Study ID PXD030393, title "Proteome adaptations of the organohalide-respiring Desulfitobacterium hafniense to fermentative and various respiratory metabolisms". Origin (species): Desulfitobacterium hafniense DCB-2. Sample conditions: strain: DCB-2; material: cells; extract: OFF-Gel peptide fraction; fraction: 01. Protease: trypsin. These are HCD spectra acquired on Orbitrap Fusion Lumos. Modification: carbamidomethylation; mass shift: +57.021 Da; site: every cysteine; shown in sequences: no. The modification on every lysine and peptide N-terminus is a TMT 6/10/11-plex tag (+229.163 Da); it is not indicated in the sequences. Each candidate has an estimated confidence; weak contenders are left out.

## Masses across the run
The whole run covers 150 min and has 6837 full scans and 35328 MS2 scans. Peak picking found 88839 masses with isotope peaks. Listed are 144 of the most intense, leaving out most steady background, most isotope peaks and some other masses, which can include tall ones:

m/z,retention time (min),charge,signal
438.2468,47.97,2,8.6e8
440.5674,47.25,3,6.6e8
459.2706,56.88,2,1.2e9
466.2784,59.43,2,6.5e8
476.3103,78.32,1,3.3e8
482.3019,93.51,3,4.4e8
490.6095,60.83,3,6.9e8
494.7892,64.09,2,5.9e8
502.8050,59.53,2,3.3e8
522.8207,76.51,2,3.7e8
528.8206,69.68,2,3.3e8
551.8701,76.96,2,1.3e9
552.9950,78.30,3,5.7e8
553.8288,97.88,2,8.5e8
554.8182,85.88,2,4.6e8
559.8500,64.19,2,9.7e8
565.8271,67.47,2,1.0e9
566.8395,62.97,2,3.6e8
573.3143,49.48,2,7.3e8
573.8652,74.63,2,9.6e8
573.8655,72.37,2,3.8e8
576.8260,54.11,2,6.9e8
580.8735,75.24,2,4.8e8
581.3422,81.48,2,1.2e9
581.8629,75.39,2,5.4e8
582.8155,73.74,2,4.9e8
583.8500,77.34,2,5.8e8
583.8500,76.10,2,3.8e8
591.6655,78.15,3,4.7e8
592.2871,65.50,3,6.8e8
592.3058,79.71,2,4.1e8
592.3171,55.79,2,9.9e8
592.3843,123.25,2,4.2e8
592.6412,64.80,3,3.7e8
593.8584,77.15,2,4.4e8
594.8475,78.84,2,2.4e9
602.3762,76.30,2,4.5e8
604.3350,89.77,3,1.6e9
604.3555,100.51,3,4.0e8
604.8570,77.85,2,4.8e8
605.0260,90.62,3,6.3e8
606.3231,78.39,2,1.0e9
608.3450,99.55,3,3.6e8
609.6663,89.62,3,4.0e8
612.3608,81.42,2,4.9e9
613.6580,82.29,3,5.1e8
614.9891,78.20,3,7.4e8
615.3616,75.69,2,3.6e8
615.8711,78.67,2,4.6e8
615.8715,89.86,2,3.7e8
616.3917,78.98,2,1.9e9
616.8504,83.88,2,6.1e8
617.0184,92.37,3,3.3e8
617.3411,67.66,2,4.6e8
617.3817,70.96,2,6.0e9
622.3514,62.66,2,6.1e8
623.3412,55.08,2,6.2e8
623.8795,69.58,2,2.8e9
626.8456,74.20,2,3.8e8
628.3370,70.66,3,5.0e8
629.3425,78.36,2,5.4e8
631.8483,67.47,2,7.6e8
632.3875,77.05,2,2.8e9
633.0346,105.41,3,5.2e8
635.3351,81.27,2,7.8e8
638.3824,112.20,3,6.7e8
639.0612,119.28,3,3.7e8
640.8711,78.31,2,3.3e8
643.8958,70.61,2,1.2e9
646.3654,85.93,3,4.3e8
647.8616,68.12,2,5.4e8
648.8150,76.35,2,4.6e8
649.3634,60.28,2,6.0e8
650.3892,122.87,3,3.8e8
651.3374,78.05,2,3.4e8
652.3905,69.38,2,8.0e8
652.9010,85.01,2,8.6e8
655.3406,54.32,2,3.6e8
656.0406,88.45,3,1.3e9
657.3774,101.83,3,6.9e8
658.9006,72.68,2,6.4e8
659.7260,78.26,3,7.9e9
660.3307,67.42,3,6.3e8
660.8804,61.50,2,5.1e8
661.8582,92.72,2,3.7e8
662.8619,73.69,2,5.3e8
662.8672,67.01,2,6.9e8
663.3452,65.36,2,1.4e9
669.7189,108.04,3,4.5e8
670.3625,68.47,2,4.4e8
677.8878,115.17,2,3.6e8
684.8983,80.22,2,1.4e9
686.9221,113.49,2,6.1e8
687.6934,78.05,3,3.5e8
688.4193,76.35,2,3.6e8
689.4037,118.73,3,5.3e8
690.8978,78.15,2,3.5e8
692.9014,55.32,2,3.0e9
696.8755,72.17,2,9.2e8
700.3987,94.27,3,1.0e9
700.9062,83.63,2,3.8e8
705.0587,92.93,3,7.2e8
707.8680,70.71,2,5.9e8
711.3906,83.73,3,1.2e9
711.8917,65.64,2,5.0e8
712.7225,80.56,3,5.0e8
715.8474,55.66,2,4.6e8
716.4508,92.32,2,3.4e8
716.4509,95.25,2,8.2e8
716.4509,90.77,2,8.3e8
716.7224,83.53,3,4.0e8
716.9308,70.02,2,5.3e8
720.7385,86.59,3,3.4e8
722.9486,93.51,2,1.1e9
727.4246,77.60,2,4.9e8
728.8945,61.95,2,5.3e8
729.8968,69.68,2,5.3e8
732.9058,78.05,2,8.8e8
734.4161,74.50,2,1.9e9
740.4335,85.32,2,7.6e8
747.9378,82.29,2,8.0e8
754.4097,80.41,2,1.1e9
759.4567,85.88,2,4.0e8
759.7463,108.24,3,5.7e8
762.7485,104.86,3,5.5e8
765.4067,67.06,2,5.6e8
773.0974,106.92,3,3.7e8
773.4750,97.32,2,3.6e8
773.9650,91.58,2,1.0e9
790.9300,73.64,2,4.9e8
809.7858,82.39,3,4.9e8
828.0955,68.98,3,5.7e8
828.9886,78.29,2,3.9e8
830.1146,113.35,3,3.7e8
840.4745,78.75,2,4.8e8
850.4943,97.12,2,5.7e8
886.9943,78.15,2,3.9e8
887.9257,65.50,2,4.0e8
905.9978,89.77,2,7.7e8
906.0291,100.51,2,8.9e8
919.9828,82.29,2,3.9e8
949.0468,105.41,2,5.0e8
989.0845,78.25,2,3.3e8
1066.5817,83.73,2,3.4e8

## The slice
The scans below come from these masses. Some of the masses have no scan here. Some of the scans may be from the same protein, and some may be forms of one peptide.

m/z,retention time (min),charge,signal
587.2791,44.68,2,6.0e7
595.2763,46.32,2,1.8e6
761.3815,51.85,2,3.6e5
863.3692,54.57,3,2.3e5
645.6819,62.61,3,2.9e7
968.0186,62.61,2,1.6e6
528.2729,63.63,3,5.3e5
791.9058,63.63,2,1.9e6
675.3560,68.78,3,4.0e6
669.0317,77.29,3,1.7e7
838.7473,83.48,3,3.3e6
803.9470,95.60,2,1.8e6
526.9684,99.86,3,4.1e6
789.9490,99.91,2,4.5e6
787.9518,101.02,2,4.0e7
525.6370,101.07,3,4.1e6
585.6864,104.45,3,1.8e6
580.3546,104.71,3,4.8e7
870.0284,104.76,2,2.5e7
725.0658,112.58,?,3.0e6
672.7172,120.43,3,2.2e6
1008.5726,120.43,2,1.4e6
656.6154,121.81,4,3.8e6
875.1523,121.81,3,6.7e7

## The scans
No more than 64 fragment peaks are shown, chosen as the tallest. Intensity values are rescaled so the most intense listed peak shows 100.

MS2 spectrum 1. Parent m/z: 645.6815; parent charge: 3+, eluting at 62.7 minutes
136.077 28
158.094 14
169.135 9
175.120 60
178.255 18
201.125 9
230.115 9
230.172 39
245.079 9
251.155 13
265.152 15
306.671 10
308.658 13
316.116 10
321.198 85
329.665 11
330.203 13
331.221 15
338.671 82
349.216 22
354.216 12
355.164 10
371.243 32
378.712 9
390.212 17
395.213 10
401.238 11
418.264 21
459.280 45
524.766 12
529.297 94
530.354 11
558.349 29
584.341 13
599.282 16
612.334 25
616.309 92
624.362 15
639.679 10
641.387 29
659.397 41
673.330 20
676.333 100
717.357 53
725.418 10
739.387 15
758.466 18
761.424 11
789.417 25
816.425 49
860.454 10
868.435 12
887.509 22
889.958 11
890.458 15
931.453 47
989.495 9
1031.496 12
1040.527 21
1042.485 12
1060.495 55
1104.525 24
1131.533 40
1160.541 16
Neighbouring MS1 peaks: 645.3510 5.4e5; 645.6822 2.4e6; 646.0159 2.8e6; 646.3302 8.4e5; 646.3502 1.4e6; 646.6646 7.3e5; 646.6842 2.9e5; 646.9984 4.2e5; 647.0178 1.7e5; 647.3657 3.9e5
What each peak is: 175.120 = y1 +R | 371.243 = y3 +PV | 641.387 = y5 +NR | 321.198 = y5++ | 378.712 = y6++ +D | 524.766 = y8++ +YE | 331.221 = b1 +T | 459.280 = b2 +Q | 558.349 = b3 +V | 659.397 = b4 +T | 758.466 = b5 +V | 887.509 = b6 +E | 158.094 = y1-NH3 | 354.216 = y3-NH3 | 624.362 = y5-NH3 | 739.387 = y6-NH3 | 868.435 = y7-NH3 | 1031.496 = y8-NH3 | 1160.541 = y9-NH3 | 530.354 = a3 | 639.679 = precursor-H2O+++ | 136.077 = imm. Y | 230.172 = whole tag
Sequences that fit:
#1 TQVTVEYEDNRPVR (very high, 99%)
From: S-adenosylmethionine synthase (metK, B8FSB9)

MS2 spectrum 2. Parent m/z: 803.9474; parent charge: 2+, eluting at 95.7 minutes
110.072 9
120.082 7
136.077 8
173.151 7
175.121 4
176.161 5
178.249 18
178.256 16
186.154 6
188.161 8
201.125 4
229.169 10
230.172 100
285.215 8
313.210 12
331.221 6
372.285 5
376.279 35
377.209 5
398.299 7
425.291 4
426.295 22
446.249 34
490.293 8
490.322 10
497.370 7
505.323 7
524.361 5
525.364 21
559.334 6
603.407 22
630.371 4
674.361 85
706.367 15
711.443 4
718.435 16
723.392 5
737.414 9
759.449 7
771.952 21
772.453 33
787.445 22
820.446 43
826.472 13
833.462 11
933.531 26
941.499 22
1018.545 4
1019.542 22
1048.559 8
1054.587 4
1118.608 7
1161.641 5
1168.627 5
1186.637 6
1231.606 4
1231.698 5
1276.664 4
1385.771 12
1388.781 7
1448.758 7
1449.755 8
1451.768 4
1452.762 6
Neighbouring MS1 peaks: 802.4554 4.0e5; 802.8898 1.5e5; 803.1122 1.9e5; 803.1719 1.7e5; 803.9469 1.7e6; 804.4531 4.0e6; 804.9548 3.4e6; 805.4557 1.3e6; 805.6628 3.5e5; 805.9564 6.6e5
What each peak is: 376.279 = y1 +K | 505.323 = y2 +E | 723.392 = y3 +W[Dioxidation] | 820.446 = y4 +P | 933.531 = y5 +L | 1048.559 = y6 +D | 1161.641 = y7 +L | 1276.664 = y8 +D | 331.221 = b1 +T | 446.249 = b2 +D | 559.334 = b3 +L | 674.361 = b4 +D | 787.445 = b5 +L | 1231.606 = b8 +PW[Dioxidation]E | 706.367 = y3-NH3 | 759.449 = a5 | 230.172 = whole tag
Sequences that fit:
#1 TDLDLPW[Dioxidation]EK (high, 90%)
From: S-adenosylmethionine synthase (metK, B8FSB9)

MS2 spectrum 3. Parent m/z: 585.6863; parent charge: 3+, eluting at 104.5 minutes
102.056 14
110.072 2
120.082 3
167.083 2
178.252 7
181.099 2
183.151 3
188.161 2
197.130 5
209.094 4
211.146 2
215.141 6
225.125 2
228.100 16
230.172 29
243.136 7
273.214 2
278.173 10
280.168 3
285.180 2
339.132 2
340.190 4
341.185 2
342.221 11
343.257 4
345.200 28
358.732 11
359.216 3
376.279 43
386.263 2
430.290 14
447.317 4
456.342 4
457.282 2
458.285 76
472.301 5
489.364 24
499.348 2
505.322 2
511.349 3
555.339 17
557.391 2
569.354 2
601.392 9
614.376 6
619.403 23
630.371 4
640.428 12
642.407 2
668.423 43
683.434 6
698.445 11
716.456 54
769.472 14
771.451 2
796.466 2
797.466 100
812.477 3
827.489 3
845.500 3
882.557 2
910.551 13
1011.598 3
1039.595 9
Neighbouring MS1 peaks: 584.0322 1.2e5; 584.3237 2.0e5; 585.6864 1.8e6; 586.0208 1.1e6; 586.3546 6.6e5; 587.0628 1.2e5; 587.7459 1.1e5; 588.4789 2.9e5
What each peak is: 376.279 = y1 +K | 489.364 = y2 +L | 716.456 = y4 +P[Oxidation]N | 358.732 = y4++ | 845.500 = y5 +E | 345.200 = b1 +D | 458.285 = b2 +L | 555.339 = b3 +P | 668.423 = b4 +I | 797.466 = b5 +E | 910.551 = b6 +L | 1039.595 = b7 +E | 698.445 = y4-H2O | 827.489 = y5-H2O | 430.290 = a2 | 640.428 = a4 | 769.472 = a5 | 882.557 = a6 | 1011.598 = a7 | 183.151 = int LP-CO | 211.146 = int LP | 215.141 = int IE-CO | 225.125 = int IE-H2O | 228.100 = int P[Oxidation]N | 243.136 = int IE | 340.190 = int PIE | 341.185 = int P[Oxidation]NL | 102.056 = imm. E | 230.172 = whole tag
Sequences that fit:
#1 DLPIELEP[Oxidation]NLK (very low, 30%)
#2 something else (moderate, 70%)
From: Cupin 2 conserved barrel domain protein (Dhaf_0973, B8FYE6), if the peptide is right

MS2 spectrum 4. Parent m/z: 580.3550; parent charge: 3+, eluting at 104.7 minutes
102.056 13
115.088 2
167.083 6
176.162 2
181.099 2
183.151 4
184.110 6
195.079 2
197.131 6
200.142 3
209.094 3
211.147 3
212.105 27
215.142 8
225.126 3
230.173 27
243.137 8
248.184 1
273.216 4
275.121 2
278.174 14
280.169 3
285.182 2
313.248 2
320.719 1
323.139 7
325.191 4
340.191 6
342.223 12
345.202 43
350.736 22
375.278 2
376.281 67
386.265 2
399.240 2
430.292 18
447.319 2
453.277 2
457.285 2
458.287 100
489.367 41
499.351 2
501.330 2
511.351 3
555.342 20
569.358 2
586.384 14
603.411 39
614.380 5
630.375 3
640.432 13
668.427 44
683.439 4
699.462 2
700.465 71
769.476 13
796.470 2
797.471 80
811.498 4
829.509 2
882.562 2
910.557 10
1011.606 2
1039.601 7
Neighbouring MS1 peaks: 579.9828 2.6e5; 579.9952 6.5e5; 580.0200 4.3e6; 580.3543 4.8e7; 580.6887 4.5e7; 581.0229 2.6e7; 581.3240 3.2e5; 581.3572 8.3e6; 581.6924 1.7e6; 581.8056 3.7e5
What each peak is: 376.281 = y1 +K | 489.367 = y2 +L | 603.411 = y3 +N | 700.465 = y4 +P | 350.736 = y4++ | 829.509 = y5 +E | 345.202 = b1 +D | 458.287 = b2 +L | 555.342 = b3 +P | 668.427 = b4 +I | 797.471 = b5 +E | 910.557 = b6 +L | 1039.601 = b7 +E | 586.384 = y3-NH3 | 683.439 = y4-NH3 | 342.223 = y4-NH3++ | 811.498 = y5-H2O | 430.292 = a2 | 640.432 = a4 | 769.476 = a5 | 882.562 = a6 | 1011.606 = a7 | 183.151 = int LP-CO | 184.110 = int PN-CO | 211.147 = int LP | 212.105 = int PN | 215.142 = int IE-CO | 225.126 = int IE-H2O | 243.137 = int IE | 325.191 = int PNL | 340.191 = int PIE | 453.277 = int LPIE | 102.056 = imm. E | 230.173 = whole tag
Sequences that fit:
#1 DLPIELEPNLK (very high, 99%)
From: Cupin 2 conserved barrel domain protein (Dhaf_0973, B8FYE6)

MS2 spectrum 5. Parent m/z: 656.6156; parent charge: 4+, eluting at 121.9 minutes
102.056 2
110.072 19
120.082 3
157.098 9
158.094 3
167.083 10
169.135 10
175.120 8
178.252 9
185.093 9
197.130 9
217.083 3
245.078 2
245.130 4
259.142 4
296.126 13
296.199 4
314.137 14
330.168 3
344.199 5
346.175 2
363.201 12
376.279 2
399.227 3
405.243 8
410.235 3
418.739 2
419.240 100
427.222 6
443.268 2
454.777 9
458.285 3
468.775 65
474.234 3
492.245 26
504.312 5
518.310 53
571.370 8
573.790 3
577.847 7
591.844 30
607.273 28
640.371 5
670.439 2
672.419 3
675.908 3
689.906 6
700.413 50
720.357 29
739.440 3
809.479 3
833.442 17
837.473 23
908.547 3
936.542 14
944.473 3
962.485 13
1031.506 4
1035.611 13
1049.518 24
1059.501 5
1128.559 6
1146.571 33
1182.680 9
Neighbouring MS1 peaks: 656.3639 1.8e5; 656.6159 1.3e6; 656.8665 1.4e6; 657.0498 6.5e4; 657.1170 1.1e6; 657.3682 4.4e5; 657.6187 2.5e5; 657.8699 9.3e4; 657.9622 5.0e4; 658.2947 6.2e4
What each peak is: 175.120 = y1 +R | 363.201 = y3 +ST | 492.245 = y4 +E | 607.273 = y5 +D | 720.357 = y6 +L | 833.442 = y7 +L | 962.485 = y8 +E | 1049.518 = y9 +S | 1146.571 = y10 +P | 573.790 = y10++ | 458.285 = b2 +DL | 571.370 = b3 +L | 700.413 = b4 +E | 837.473 = b5 +H | 419.240 = b5++ | 936.542 = b6 +V | 468.775 = b6++ | 1035.611 = b7 +V | 518.310 = b7++ | 1182.680 = b8 +F | 591.844 = b8++ | 640.371 = b9++ +P | 689.906 = b10++ +V | 739.440 = b11++ +V | 158.094 = y1-NH3 | 259.142 = y2-NH3 | 346.175 = y3-NH3 | 474.234 = y4-H2O | 944.473 = y8-H2O | 1031.506 = y9-H2O | 1128.559 = y10-H2O | 410.235 = b5-H2O++ | 672.419 = a4 | 809.479 = a5 | 908.547 = a6 | 157.098 = int PS-CO | 167.083 = int PS-H2O | 169.135 = int PV-CO | 185.093 = int PS | 197.130 = int PV | 217.083 = int SE | 245.078 = int DE | 245.130 = int FP | 296.126 = int PSE-H2O | 296.199 = int PVV | 314.137 = int PSE | 330.168 = int SEL | 344.199 = int VFP | 427.222 = int PSEL | 443.268 = int VVFP | 102.056 = imm. E | 110.072 = imm. H | 120.082 = imm. F
Sequences that fit:
#1 DLLEHVVFPVVPSELLDESTR (very high, 99%)
From: S-adenosylmethionine synthase (metK, B8FSB9)

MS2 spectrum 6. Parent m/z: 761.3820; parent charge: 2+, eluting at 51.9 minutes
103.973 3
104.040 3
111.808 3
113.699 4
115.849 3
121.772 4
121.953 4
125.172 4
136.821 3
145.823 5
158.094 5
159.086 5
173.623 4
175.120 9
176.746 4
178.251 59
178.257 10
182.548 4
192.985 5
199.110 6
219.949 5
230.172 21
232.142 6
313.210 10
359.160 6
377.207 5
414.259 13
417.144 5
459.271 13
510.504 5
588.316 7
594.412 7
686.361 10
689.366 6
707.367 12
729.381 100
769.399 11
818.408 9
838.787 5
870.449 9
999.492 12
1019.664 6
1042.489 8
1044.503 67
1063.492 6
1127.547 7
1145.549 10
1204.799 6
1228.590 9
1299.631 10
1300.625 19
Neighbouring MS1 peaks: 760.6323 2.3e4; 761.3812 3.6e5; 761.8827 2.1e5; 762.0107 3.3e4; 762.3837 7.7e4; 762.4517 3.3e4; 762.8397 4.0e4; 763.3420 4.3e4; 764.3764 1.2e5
What each peak is: 175.120 = y1 +R | 232.142 = y2 +G | 459.271 = y4 +QV | 588.316 = y5 +E | 689.366 = y6 +T | 818.408 = y7 +E | 1044.503 = y9 +PE | 1145.549 = y10 +T | 377.207 = b1 +M[Oxidation] | 1063.492 = b7 | 158.094 = y1-NH3 | 1127.547 = y10-H2O | 414.259 = b2-CH4SO | 769.399 = b5-CH4SO | 870.449 = b6-CH4SO | 999.492 = b7-CH4SO | 729.381 = precursor-CH4SO++ | 359.160 = int TEQ | 230.172 = whole tag
Sequences that fit:
#1 M[Oxidation]TPEETEQVGR (very high, 99%)
From: Acetaldehyde dehydrogenase (Acetylating) (Dhaf_4892, B8G0F0)

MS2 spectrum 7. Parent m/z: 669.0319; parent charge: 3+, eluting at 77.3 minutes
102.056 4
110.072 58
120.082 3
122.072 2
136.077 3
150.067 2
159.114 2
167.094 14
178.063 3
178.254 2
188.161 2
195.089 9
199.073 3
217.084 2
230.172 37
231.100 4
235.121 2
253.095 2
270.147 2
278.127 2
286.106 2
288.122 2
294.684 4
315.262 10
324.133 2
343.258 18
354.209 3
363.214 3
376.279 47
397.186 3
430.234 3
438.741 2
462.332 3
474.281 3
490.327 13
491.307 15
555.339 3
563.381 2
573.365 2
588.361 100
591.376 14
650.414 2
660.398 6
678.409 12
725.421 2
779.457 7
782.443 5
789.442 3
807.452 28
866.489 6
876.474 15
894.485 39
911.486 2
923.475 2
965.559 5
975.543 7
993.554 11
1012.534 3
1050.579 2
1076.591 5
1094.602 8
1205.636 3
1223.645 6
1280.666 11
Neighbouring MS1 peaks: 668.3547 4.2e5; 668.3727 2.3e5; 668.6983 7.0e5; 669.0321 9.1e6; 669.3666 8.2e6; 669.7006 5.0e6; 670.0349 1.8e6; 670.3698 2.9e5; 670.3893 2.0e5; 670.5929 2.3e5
What each peak is: 376.279 = y1 +K | 491.307 = y2 +D | 588.361 = y3 +P | 294.684 = y3++ | 725.421 = y4 +H | 363.214 = y4++ | 782.443 = y5 +G | 911.486 = y6 +E | 1012.534 = y7 +T | 343.258 = b1 +L | 490.327 = b2 +F | 591.376 = b3 +T | 678.409 = b4 +S | 807.452 = b5 +E | 894.485 = b6 +S | 993.554 = b7 +V | 1094.602 = b8 +T | 1223.645 = b9 +E | 1280.666 = b10 +G | 474.281 = y2-NH3 | 354.209 = y4-H2O++ | 573.365 = b3-H2O | 660.398 = b4-H2O | 789.442 = b5-H2O | 876.474 = b6-H2O | 975.543 = b7-H2O | 1076.591 = b8-H2O | 1205.636 = b9-H2O | 315.262 = a1 | 462.332 = a2 | 563.381 = a3 | 650.414 = a4 | 779.457 = a5 | 866.489 = a6 | 965.559 = a7 | 167.094 = int GH-CO | 195.089 = int GH | 199.073 = int SE-H2O | 217.084 = int SE | 231.100 = int TE | 235.121 = int HP | 288.122 = int TEG | 324.133 = int EGH | 102.056 = imm. E | 110.072 = imm. H | 120.082 = imm. F | 230.172 = whole tag
Sequences that fit:
#1 LFTSESVTEGHPDK (very high, 99%)
From: S-adenosylmethionine synthase (metK, B8FSB9)

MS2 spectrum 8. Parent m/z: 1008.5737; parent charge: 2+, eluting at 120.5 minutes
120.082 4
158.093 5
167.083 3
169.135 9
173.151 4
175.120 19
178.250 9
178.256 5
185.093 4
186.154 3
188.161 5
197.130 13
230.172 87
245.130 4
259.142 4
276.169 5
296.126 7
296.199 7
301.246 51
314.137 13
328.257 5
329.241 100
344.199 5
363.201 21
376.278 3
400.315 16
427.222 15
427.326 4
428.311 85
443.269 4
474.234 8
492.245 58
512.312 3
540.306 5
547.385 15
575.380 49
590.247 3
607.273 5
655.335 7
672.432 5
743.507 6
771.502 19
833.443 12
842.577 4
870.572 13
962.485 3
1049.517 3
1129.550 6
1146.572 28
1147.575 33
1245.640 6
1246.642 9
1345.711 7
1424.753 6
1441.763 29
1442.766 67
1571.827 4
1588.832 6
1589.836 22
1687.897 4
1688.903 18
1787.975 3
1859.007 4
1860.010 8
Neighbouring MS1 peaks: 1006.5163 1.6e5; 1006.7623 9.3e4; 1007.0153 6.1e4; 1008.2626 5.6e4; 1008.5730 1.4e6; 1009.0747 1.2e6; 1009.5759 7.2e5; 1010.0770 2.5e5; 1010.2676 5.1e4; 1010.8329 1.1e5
Relative to scan 5, this peptide measures about 607.30 Da lighter. Shared peaks include scan 5's y1, y3, y4, y5, y7, y8, y9 and y10. Moved by the same mass: scan 5's b6 to 329.241 (b1 here), b7 to 428.311 (b2 here), b8 to 575.380 (b3 here).
What each peak is: 175.120 = y1 +R | 276.169 = y2 +T | 363.201 = y3 +S | 492.245 = y4 +E | 607.273 = y5 +D | 833.443 = y7 +LL | 962.485 = y8 +E | 1049.517 = y9 +S | 1146.572 = y10 +P | 1245.640 = y11 +V | 1441.763 = y13 +PV | 1588.832 = y14 +F | 1687.897 = y15 +V | 329.241 = b1 +V | 428.311 = b2 +V | 575.380 = b3 +F | 672.432 = b4 +P | 771.502 = b5 +V | 870.572 = b6 +V | 158.093 = y1-NH3 | 259.142 = y2-NH3 | 474.234 = y4-H2O | 590.247 = y5-NH3 | 1129.550 = y10-NH3 | 301.246 = a1 | 400.315 = a2 | 547.385 = a3 | 743.507 = a5 | 842.577 = a6 | 167.083 = int PS-H2O | 169.135 = int PV-CO | 185.093 = int PS | 197.130 = int PV | 245.130 = int FP | 296.126 = int PSE-H2O | 296.199 = int PVV | 314.137 = int PSE | 344.199 = int VFP | 427.222 = int PSEL | 443.269 = int VFPV | 540.306 = int PSELL | 655.335 = int PSELLD | 120.082 = imm. F | 230.172 = whole tag | 1147.575 = y10 iso1 | 1246.642 = y11 iso1
Sequences that fit:
#1 VVFPVVPSELLDESTR (very high, 99%)
From: S-adenosylmethionine synthase (metK, B8FSB9)

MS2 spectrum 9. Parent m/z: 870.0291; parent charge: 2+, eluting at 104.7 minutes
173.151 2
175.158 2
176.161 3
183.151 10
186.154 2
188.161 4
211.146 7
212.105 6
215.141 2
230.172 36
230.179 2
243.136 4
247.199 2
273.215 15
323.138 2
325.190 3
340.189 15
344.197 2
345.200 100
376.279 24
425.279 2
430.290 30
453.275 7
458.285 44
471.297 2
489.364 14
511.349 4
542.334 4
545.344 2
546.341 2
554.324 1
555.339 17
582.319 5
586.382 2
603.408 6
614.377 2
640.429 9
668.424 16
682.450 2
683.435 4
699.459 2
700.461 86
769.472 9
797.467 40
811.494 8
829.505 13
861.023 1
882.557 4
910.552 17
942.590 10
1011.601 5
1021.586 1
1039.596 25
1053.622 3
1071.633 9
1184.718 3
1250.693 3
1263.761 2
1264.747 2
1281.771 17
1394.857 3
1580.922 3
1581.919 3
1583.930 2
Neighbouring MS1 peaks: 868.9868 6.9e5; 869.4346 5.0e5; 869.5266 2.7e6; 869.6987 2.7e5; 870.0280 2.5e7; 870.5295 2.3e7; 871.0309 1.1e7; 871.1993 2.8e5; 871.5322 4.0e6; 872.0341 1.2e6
The same neutral mass as scan 4, in a different charge state and at about the same time. Recurring here: scan 4's b5, b6, b7, y1, y2, y3, y4 and y5.
What each peak is: 376.279 = y1 +K | 489.364 = y2 +L | 603.408 = y3 +N | 700.461 = y4 +P | 829.505 = y5 +E | 942.590 = y6 +L | 1071.633 = y7 +E | 1184.718 = y8 +I | 1281.771 = y9 +P | 1394.857 = y10 +L | 345.200 = b1 +D | 458.285 = b2 +L | 555.339 = b3 +P | 668.424 = b4 +I | 797.467 = b5 +E | 910.552 = b6 +L | 1039.596 = b7 +E | 1250.693 = b9 +PN | 586.382 = y3-NH3 | 682.450 = y4-H2O | 683.435 = y4-NH3 | 811.494 = y5-H2O | 1053.622 = y7-H2O | 1263.761 = y9-H2O | 1264.747 = y9-NH3 | 1021.586 = b7-H2O | 430.290 = a2 | 640.429 = a4 | 769.472 = a5 | 882.557 = a6 | 1011.601 = a7 | 861.023 = precursor-H2O++ | 183.151 = int LP-CO | 211.146 = int LP | 212.105 = int PN | 215.141 = int IE-CO | 243.136 = int IE | 325.190 = int PNL | 340.189 = int PIE | 453.275 = int LPIE | 582.319 = int PIELE | 230.172 = whole tag
Sequences that fit:
#1 DLPIELEPNLK (very high, 99%)
From: Cupin 2 conserved barrel domain protein (Dhaf_0973, B8FYE6)

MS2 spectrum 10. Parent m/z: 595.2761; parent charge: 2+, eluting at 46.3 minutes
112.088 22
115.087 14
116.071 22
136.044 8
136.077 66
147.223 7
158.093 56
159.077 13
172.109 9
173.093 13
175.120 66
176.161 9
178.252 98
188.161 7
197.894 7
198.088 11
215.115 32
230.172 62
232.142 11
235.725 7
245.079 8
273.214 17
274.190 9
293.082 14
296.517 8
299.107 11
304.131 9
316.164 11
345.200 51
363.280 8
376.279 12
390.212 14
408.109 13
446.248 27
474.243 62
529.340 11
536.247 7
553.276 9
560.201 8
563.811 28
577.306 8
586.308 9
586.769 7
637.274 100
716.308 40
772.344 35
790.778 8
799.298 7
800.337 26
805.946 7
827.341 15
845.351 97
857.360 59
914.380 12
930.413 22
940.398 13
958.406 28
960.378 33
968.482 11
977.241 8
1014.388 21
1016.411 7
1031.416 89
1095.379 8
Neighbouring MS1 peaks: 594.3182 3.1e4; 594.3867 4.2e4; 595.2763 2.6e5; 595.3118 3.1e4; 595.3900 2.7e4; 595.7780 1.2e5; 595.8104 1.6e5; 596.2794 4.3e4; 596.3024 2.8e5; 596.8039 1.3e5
What each peak is: 175.120 = y1 +R | 232.142 = y2 +G | 390.212 = y4 +GT | 553.276 = y5 +Y | 716.308 = y6 +M[Dioxidation] | 845.351 = y7 +E | 345.200 = b1 +D | 474.243 = b2 +E | 637.274 = b3 +M[Dioxidation] | 800.337 = b4 +Y | 857.360 = b5 +G | 958.406 = b6 +T | 158.093 = y1-NH3 | 215.115 = y2-NH3 | 316.164 = y3-NH3 | 536.247 = y5-NH3 | 827.341 = y7-H2O | 940.398 = b6-H2O | 446.248 = a2 | 772.344 = a4 | 930.413 = a6 | 159.077 = int GT | 293.082 = int EM[Dioxidation] | 112.088 = imm. R-NH3 | 136.077 = imm. Y | 230.172 = whole tag
Sequences that fit:
#1 DEM[Dioxidation]YGTGR (high, 90%)
From: Cupin 2 conserved barrel domain protein (Dhaf_0973, B8FYE6)

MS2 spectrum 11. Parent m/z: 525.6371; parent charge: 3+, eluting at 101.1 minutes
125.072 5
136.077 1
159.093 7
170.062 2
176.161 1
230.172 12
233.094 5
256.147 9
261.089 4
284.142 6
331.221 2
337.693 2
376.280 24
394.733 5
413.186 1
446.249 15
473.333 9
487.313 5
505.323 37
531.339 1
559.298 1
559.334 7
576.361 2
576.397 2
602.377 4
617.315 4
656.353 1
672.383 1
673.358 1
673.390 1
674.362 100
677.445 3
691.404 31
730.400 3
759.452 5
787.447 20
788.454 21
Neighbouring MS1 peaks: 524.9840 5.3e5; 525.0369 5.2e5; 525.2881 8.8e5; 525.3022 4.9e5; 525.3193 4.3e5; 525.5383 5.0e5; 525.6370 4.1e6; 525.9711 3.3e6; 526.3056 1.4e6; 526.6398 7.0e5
Relative to scan 2, the neutral mass is about 31.99 Da lighter. Shared peaks include that scan's b1, b2, b3, b4, b5, y1 and y2. Moved by the same mass: scan 2's y3 to 691.404, y4 to 788.454.
What each peak is: 376.280 = y1 +K | 505.323 = y2 +E | 691.404 = y3 +W | 788.454 = y4 +P | 394.733 = y4++ | 331.221 = b1 +T | 446.249 = b2 +D | 559.334 = b3 +L | 674.362 = b4 +D | 787.447 = b5 +L | 487.313 = y2-H2O | 673.390 = y3-H2O | 337.693 = y3-NH3++ | 656.353 = b4-H2O | 531.339 = a3 | 759.452 = a5 | 256.147 = int PW-CO | 284.142 = int PW | 413.186 = int PWE | 159.093 = imm. W | 230.172 = whole tag
Sequences that fit:
#1 TDLDLPWEK (very high, 99%)
From: S-adenosylmethionine synthase (metK, B8FSB9)

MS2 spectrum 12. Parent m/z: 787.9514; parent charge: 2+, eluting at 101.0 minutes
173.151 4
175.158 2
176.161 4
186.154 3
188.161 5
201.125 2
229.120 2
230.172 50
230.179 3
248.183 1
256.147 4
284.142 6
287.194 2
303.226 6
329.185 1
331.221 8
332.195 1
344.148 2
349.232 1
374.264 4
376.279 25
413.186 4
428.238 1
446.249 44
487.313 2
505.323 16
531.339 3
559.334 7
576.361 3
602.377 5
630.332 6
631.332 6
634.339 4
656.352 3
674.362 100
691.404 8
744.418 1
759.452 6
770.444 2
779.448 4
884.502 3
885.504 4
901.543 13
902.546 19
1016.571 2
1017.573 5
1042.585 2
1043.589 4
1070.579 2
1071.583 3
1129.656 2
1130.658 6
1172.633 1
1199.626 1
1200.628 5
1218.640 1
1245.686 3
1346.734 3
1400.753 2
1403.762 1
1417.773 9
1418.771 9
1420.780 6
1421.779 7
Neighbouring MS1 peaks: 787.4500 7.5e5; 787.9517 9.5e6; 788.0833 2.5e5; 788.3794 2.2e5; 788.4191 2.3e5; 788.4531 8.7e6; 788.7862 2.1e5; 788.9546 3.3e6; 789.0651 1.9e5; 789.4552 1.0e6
Same neutral mass as scan 11, at another charge and at about the same time. Shared peaks include scan 11's b1, b2, b3, b4, y1, y2 and y3.
What each peak is: 376.279 = y1 +K | 505.323 = y2 +E | 691.404 = y3 +W | 901.543 = y5 +LP | 1016.571 = y6 +D | 1129.656 = y7 +L | 331.221 = b1 +T | 446.249 = b2 +D | 559.334 = b3 +L | 674.362 = b4 +D | 884.502 = b6 +LP | 1070.579 = b7 +W | 1199.626 = b8 +E | 487.313 = y2-H2O | 770.444 = y4-H2O | 428.238 = b2-H2O | 656.352 = b4-H2O | 303.226 = a1 | 531.339 = a3 | 1042.585 = a7 | 201.125 = int DL-CO | 229.120 = int DL | 256.147 = int PW-CO | 284.142 = int PW | 344.148 = int DLD | 413.186 = int PWE | 230.172 = whole tag
Sequences that fit:
#1 TDLDLPWEK (very high, 99%)
From: S-adenosylmethionine synthase (metK, B8FSB9)

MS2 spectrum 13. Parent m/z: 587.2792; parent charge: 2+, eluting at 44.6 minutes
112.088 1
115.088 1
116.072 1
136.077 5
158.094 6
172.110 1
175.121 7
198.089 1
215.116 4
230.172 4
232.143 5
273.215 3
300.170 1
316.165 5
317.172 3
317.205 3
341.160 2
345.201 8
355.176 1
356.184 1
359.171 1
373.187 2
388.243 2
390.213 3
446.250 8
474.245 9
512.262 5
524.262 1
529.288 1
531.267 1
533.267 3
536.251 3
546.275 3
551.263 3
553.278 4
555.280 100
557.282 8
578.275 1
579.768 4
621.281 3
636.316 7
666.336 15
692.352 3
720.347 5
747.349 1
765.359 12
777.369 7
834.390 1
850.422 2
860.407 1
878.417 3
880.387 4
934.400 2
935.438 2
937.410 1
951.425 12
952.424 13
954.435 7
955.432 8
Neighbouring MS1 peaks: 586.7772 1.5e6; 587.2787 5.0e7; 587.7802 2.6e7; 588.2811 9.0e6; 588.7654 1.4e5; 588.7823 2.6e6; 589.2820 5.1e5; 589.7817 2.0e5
Compared with scan 10, this peptide measures about 15.99 Da lighter. Recurring here: scan 10's b1, b2, y1, y2, y4 and y5. Moved by the same mass: scan 10's b3 to 621.281.
What each peak is: 175.121 = y1 +R | 232.143 = y2 +G | 390.213 = y4 +GT | 553.278 = y5 +Y | 345.201 = b1 +D | 474.245 = b2 +E | 621.281 = b3 +M[Oxidation] | 158.094 = y1-NH3 | 215.116 = y2-NH3 | 316.165 = y3-NH3 | 373.187 = y4-NH3 | 536.251 = y5-NH3 | 636.316 = y6-CH4SO | 765.359 = y7-CH4SO | 557.282 = b3-CH4SO | 720.347 = b4-CH4SO | 777.369 = b5-CH4SO | 878.417 = b6-CH4SO | 935.438 = b7-CH4SO | 317.205 = a1 | 446.250 = a2 | 555.280 = precursor-CH4SO++ | 578.275 = precursor-H2O++ | 112.088 = imm. R-NH3 | 136.077 = imm. Y | 230.172 = whole tag
Sequences that fit:
#1 DEM[Oxidation]YGTGR (very high, 99%)
From: Cupin 2 conserved barrel domain protein (Dhaf_0973, B8FYE6)

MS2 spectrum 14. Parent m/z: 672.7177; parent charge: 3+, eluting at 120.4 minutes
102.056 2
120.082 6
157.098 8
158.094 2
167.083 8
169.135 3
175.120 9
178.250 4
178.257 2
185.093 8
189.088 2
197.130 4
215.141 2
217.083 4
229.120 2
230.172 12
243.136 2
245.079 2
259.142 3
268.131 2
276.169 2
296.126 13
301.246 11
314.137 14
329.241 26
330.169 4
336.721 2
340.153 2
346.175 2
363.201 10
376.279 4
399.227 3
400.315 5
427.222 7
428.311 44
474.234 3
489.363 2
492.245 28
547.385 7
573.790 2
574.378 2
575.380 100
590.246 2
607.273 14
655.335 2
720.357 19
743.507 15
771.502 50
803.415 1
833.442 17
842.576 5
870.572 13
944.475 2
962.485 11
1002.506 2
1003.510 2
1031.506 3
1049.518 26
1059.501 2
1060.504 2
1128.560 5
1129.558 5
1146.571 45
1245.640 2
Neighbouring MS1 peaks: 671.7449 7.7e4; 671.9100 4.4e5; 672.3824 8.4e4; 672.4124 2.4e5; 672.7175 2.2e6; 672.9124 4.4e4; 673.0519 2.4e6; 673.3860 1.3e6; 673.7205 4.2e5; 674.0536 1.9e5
The same neutral mass as scan 8, at another charge and at about the same time. Shared peaks include that scan's y3, y4, y5, y7, y8, y9, y10 and y11.
What each peak is: 175.120 = y1 +R | 276.169 = y2 +T | 363.201 = y3 +S | 492.245 = y4 +E | 607.273 = y5 +D | 720.357 = y6 +L | 833.442 = y7 +L | 962.485 = y8 +E | 1049.518 = y9 +S | 1146.571 = y10 +P | 573.790 = y10++ | 1245.640 = y11 +V | 329.241 = b1 +V | 428.311 = b2 +V | 575.380 = b3 +F | 771.502 = b5 +PV | 870.572 = b6 +V | 158.094 = y1-NH3 | 259.142 = y2-NH3 | 346.175 = y3-NH3 | 474.234 = y4-H2O | 590.246 = y5-NH3 | 944.475 = y8-H2O | 1031.506 = y9-H2O | 1128.560 = y10-H2O | 301.246 = a1 | 400.315 = a2 | 547.385 = a3 | 743.507 = a5 | 842.576 = a6 | 157.098 = int PS-CO | 167.083 = int PS-H2O | 169.135 = int PV-CO | 185.093 = int PS | 189.088 = int ST | 197.130 = int PV | 215.141 = int EL-CO | 217.083 = int SE | 229.120 = int LD | 243.136 = int EL | 245.079 = int DE | 296.126 = int PSE-H2O | 314.137 = int PSE | 330.169 = int SEL | 427.222 = int PSEL | 655.335 = int PSELLD | 102.056 = imm. E | 120.082 = imm. F | 230.172 = whole tag | 1129.558 = y10-H2O iso1
Sequences that fit:
#1 VVFPVVPSELLDESTR (very high, 99%)
From: S-adenosylmethionine synthase (metK, B8FSB9)

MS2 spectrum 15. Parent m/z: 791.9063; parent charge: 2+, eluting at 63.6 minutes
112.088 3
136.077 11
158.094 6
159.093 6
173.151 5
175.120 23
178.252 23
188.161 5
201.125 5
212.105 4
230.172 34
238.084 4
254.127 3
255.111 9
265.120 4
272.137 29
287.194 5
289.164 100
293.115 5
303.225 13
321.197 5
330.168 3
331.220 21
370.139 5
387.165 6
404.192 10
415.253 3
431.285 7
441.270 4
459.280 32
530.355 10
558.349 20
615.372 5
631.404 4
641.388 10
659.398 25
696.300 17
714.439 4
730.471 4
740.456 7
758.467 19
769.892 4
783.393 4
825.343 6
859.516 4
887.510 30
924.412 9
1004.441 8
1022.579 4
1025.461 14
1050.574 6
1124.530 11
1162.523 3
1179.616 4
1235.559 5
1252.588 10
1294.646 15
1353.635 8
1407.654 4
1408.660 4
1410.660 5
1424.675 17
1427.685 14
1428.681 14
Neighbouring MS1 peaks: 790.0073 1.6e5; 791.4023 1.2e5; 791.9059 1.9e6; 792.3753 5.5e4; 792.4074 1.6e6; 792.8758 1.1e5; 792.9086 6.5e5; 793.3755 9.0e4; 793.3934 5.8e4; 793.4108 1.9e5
Compared with scan 1, this peptide measures about 352.22 Da lighter. Shared peaks include scan 1's b1, b2, b3, b4, b5, b6 and y1. Shifted by that mass: that scan's y5 to 289.164 (y2 here).
What each peak is: 175.120 = y1 +R | 289.164 = y2 +N | 404.192 = y3 +D | 696.300 = y5 +YE | 825.343 = y6 +E | 924.412 = y7 +V | 1025.461 = y8 +T | 1124.530 = y9 +V | 1252.588 = y10 +Q | 331.220 = b1 +T | 459.280 = b2 +Q | 558.349 = b3 +V | 659.398 = b4 +T | 758.467 = b5 +V | 887.510 = b6 +E | 1050.574 = b7 +Y | 1179.616 = b8 +E | 1294.646 = b9 +D | 158.094 = y1-NH3 | 272.137 = y2-NH3 | 387.165 = y3-NH3 | 1235.559 = y10-NH3 | 441.270 = b2-H2O | 641.388 = b4-H2O | 740.456 = b5-H2O | 303.225 = a1 | 431.285 = a2 | 530.355 = a3 | 631.404 = a4 | 730.471 = a5 | 859.516 = a6 | 1022.579 = a7 | 783.393 = precursor-NH3++ | 201.125 = int VT | 265.120 = int EY-CO | 293.115 = int EY | 330.168 = int TVE | 112.088 = imm. R-NH3 | 136.077 = imm. Y | 230.172 = whole tag
Sequences that fit:
#1 TQVTVEYEDNR (very high, 99%)
From: S-adenosylmethionine synthase (metK, B8FSB9)

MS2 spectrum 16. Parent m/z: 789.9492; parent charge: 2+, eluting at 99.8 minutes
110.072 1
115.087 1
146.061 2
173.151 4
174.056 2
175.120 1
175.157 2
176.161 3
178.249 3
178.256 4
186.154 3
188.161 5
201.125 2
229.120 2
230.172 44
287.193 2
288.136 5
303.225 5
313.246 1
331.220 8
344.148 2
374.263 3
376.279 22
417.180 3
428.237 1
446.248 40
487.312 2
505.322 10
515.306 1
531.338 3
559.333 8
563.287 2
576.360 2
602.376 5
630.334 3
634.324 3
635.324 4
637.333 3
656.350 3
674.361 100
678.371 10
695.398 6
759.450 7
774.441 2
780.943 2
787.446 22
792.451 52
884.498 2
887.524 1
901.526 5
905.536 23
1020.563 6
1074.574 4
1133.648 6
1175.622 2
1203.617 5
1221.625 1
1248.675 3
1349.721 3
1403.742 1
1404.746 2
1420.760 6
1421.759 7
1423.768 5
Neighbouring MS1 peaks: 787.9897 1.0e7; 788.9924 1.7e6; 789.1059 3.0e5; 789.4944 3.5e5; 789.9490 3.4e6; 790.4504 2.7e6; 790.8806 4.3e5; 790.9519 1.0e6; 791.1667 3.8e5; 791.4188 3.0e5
Against scan 11, the neutral mass is about 3.99 Da heavier. Recurring here: scan 11's b1, b2, b3, b4, b5, y1 and y2. Shifted by that mass: scan 11's y3 to 695.398, y4 to 792.451.
What each peak is: 376.279 = y1 +K | 505.322 = y2 +E | 695.398 = y3 +W[Trp->Kynurenin] | 792.451 = y4 +P | 905.536 = y5 +L | 1020.563 = y6 +D | 1133.648 = y7 +L | 1248.675 = y8 +D | 331.220 = b1 +T | 446.248 = b2 +D | 559.333 = b3 +L | 674.361 = b4 +D | 787.446 = b5 +L | 884.498 = b6 +P | 1074.574 = b7 +W[Trp->Kynurenin] | 1203.617 = b8 +E | 487.312 = y2-H2O | 678.371 = y3-NH3 | 774.441 = y4-H2O | 887.524 = y5-H2O | 428.237 = b2-H2O | 656.350 = b4-H2O | 303.225 = a1 | 531.338 = a3 | 759.450 = a5 | 1175.622 = a8 | 780.943 = precursor-H2O++ | 201.125 = int DL-CO | 229.120 = int DL | 288.136 = int PW[Trp->Kynurenin] | 344.148 = int DLD | 417.180 = int PW[Trp->Kynurenin]E | 230.172 = whole tag
Sequences that fit:
#1 TDLDLPW[Trp->Kynurenin]EK (high, 90%)
From: S-adenosylmethionine synthase (metK, B8FSB9)

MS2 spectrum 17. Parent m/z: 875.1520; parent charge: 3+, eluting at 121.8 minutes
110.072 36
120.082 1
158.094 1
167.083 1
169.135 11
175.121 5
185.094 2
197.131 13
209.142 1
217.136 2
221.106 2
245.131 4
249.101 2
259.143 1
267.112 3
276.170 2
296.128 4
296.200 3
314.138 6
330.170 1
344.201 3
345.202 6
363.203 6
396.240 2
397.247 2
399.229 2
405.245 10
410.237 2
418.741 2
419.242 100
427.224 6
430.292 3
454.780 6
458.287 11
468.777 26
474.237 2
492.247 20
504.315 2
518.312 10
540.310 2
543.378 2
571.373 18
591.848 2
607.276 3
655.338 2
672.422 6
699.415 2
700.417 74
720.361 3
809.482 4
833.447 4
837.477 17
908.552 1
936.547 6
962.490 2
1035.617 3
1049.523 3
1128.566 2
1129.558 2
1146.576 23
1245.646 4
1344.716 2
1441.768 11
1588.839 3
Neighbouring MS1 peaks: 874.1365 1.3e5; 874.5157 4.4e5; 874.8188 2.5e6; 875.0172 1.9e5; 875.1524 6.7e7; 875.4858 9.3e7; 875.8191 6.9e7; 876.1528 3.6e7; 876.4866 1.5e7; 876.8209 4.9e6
Same neutral mass as scan 5, at another charge and at about the same time. Recurring here: scan 5's y3, y4, y5, y6, y7, y8, y9 and y10.
What each peak is: 175.121 = y1 +R | 276.170 = y2 +T | 363.203 = y3 +S | 492.247 = y4 +E | 607.276 = y5 +D | 720.361 = y6 +L | 833.447 = y7 +L | 962.490 = y8 +E | 1049.523 = y9 +S | 1146.576 = y10 +P | 1245.646 = y11 +V | 1344.716 = y12 +V | 1441.768 = y13 +P | 1588.839 = y14 +F | 345.202 = b1 +D | 458.287 = b2 +L | 571.373 = b3 +L | 700.417 = b4 +E | 837.477 = b5 +H | 419.242 = b5++ | 936.547 = b6 +V | 468.777 = b6++ | 1035.617 = b7 +V | 518.312 = b7++ | 591.848 = b8++ +F | 158.094 = y1-NH3 | 259.143 = y2-NH3 | 474.237 = y4-H2O | 1128.566 = y10-H2O | 1129.558 = y10-NH3 | 410.237 = b5-H2O++ | 430.292 = a2 | 543.378 = a3 | 672.422 = a4 | 809.482 = a5 | 908.552 = a6 | 167.083 = int PS-H2O | 169.135 = int PV-CO | 185.094 = int PS | 197.131 = int PV | 217.136 = int FP-CO | 245.131 = int FP | 249.101 = int EH-H2O | 267.112 = int EH | 296.128 = int PSE-H2O | 296.200 = int PVV | 314.138 = int PSE | 330.170 = int SEL | 344.201 = int VFP | 427.224 = int PSEL | 540.310 = int PSELL | 655.338 = int PSELLD | 110.072 = imm. H | 120.082 = imm. F
Sequences that fit:
#1 DLLEHVVFPVVPSELLDESTR (very high, 99%)
From: S-adenosylmethionine synthase (metK, B8FSB9)

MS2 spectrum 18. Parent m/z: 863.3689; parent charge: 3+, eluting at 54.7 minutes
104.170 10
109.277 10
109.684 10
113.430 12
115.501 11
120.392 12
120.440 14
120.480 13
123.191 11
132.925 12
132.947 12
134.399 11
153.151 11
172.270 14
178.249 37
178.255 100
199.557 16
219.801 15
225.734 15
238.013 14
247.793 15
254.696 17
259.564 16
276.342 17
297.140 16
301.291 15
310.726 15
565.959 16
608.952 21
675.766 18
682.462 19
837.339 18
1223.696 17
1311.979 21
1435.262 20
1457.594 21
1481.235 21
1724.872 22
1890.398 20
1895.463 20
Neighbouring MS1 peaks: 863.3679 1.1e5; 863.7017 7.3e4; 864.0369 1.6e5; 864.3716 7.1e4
What each peak is: -
Sequences that fit: not identified

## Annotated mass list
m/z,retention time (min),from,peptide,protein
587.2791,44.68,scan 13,DEM[Oxidation]YGTGR,Cupin 2 conserved barrel domain protein (B8FYE6)
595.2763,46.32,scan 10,DEM[Dioxidation]YGTGR,Cupin 2 conserved barrel domain protein (B8FYE6)
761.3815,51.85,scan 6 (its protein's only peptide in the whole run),M[Oxidation]TPEETEQVGR,Acetaldehyde dehydrogenase (Acetylating) (B8G0F0) (rests on one peptide)
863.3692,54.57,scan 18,unknown,-
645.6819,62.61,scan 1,TQVTVEYEDNRPVR,metK
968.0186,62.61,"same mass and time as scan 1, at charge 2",TQVTVEYEDNRPVR,metK
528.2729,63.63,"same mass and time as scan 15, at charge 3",TQVTVEYEDNR,metK
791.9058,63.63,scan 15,TQVTVEYEDNR,metK
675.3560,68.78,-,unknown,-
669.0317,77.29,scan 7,LFTSESVTEGHPDK,metK
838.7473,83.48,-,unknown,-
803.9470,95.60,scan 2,TDLDLPW[Dioxidation]EK,metK
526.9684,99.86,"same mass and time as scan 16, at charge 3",TDLDLPW[Trp->Kynurenin]EK,metK
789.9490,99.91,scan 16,TDLDLPW[Trp->Kynurenin]EK,metK
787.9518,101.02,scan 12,TDLDLPWEK,metK
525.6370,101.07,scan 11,TDLDLPWEK,metK
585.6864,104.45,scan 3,DLPIELEP[Oxidation]NLK (only a guess),"Cupin 2 conserved barrel domain protein (B8FYE6), if the peptide is right"
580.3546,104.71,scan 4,DLPIELEPNLK,Cupin 2 conserved barrel domain protein (B8FYE6)
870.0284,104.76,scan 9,DLPIELEPNLK,Cupin 2 conserved barrel domain protein (B8FYE6)
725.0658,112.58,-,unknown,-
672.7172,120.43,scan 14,VVFPVVPSELLDESTR,metK
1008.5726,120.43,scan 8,VVFPVVPSELLDESTR,metK
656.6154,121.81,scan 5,DLLEHVVFPVVPSELLDESTR,metK
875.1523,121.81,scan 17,DLLEHVVFPVVPSELLDESTR,metK

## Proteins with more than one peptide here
- Scans 1, 2, 5, 7, 8, 11, 12, 14, 15, 16 and 17: 6 peptides of S-adenosylmethionine synthase (metK, B8FSB9). These scans cover residues 5-18, 178-191, 213-233 and 375-383 of its 396 residues.
- Scans 4, 9, 10 and 13: 2 peptides of Cupin 2 conserved barrel domain protein (Dhaf_0973, B8FYE6). These scans cover residues 7-17 and 32-39 of its 118 residues. Scan 3 may belong here too.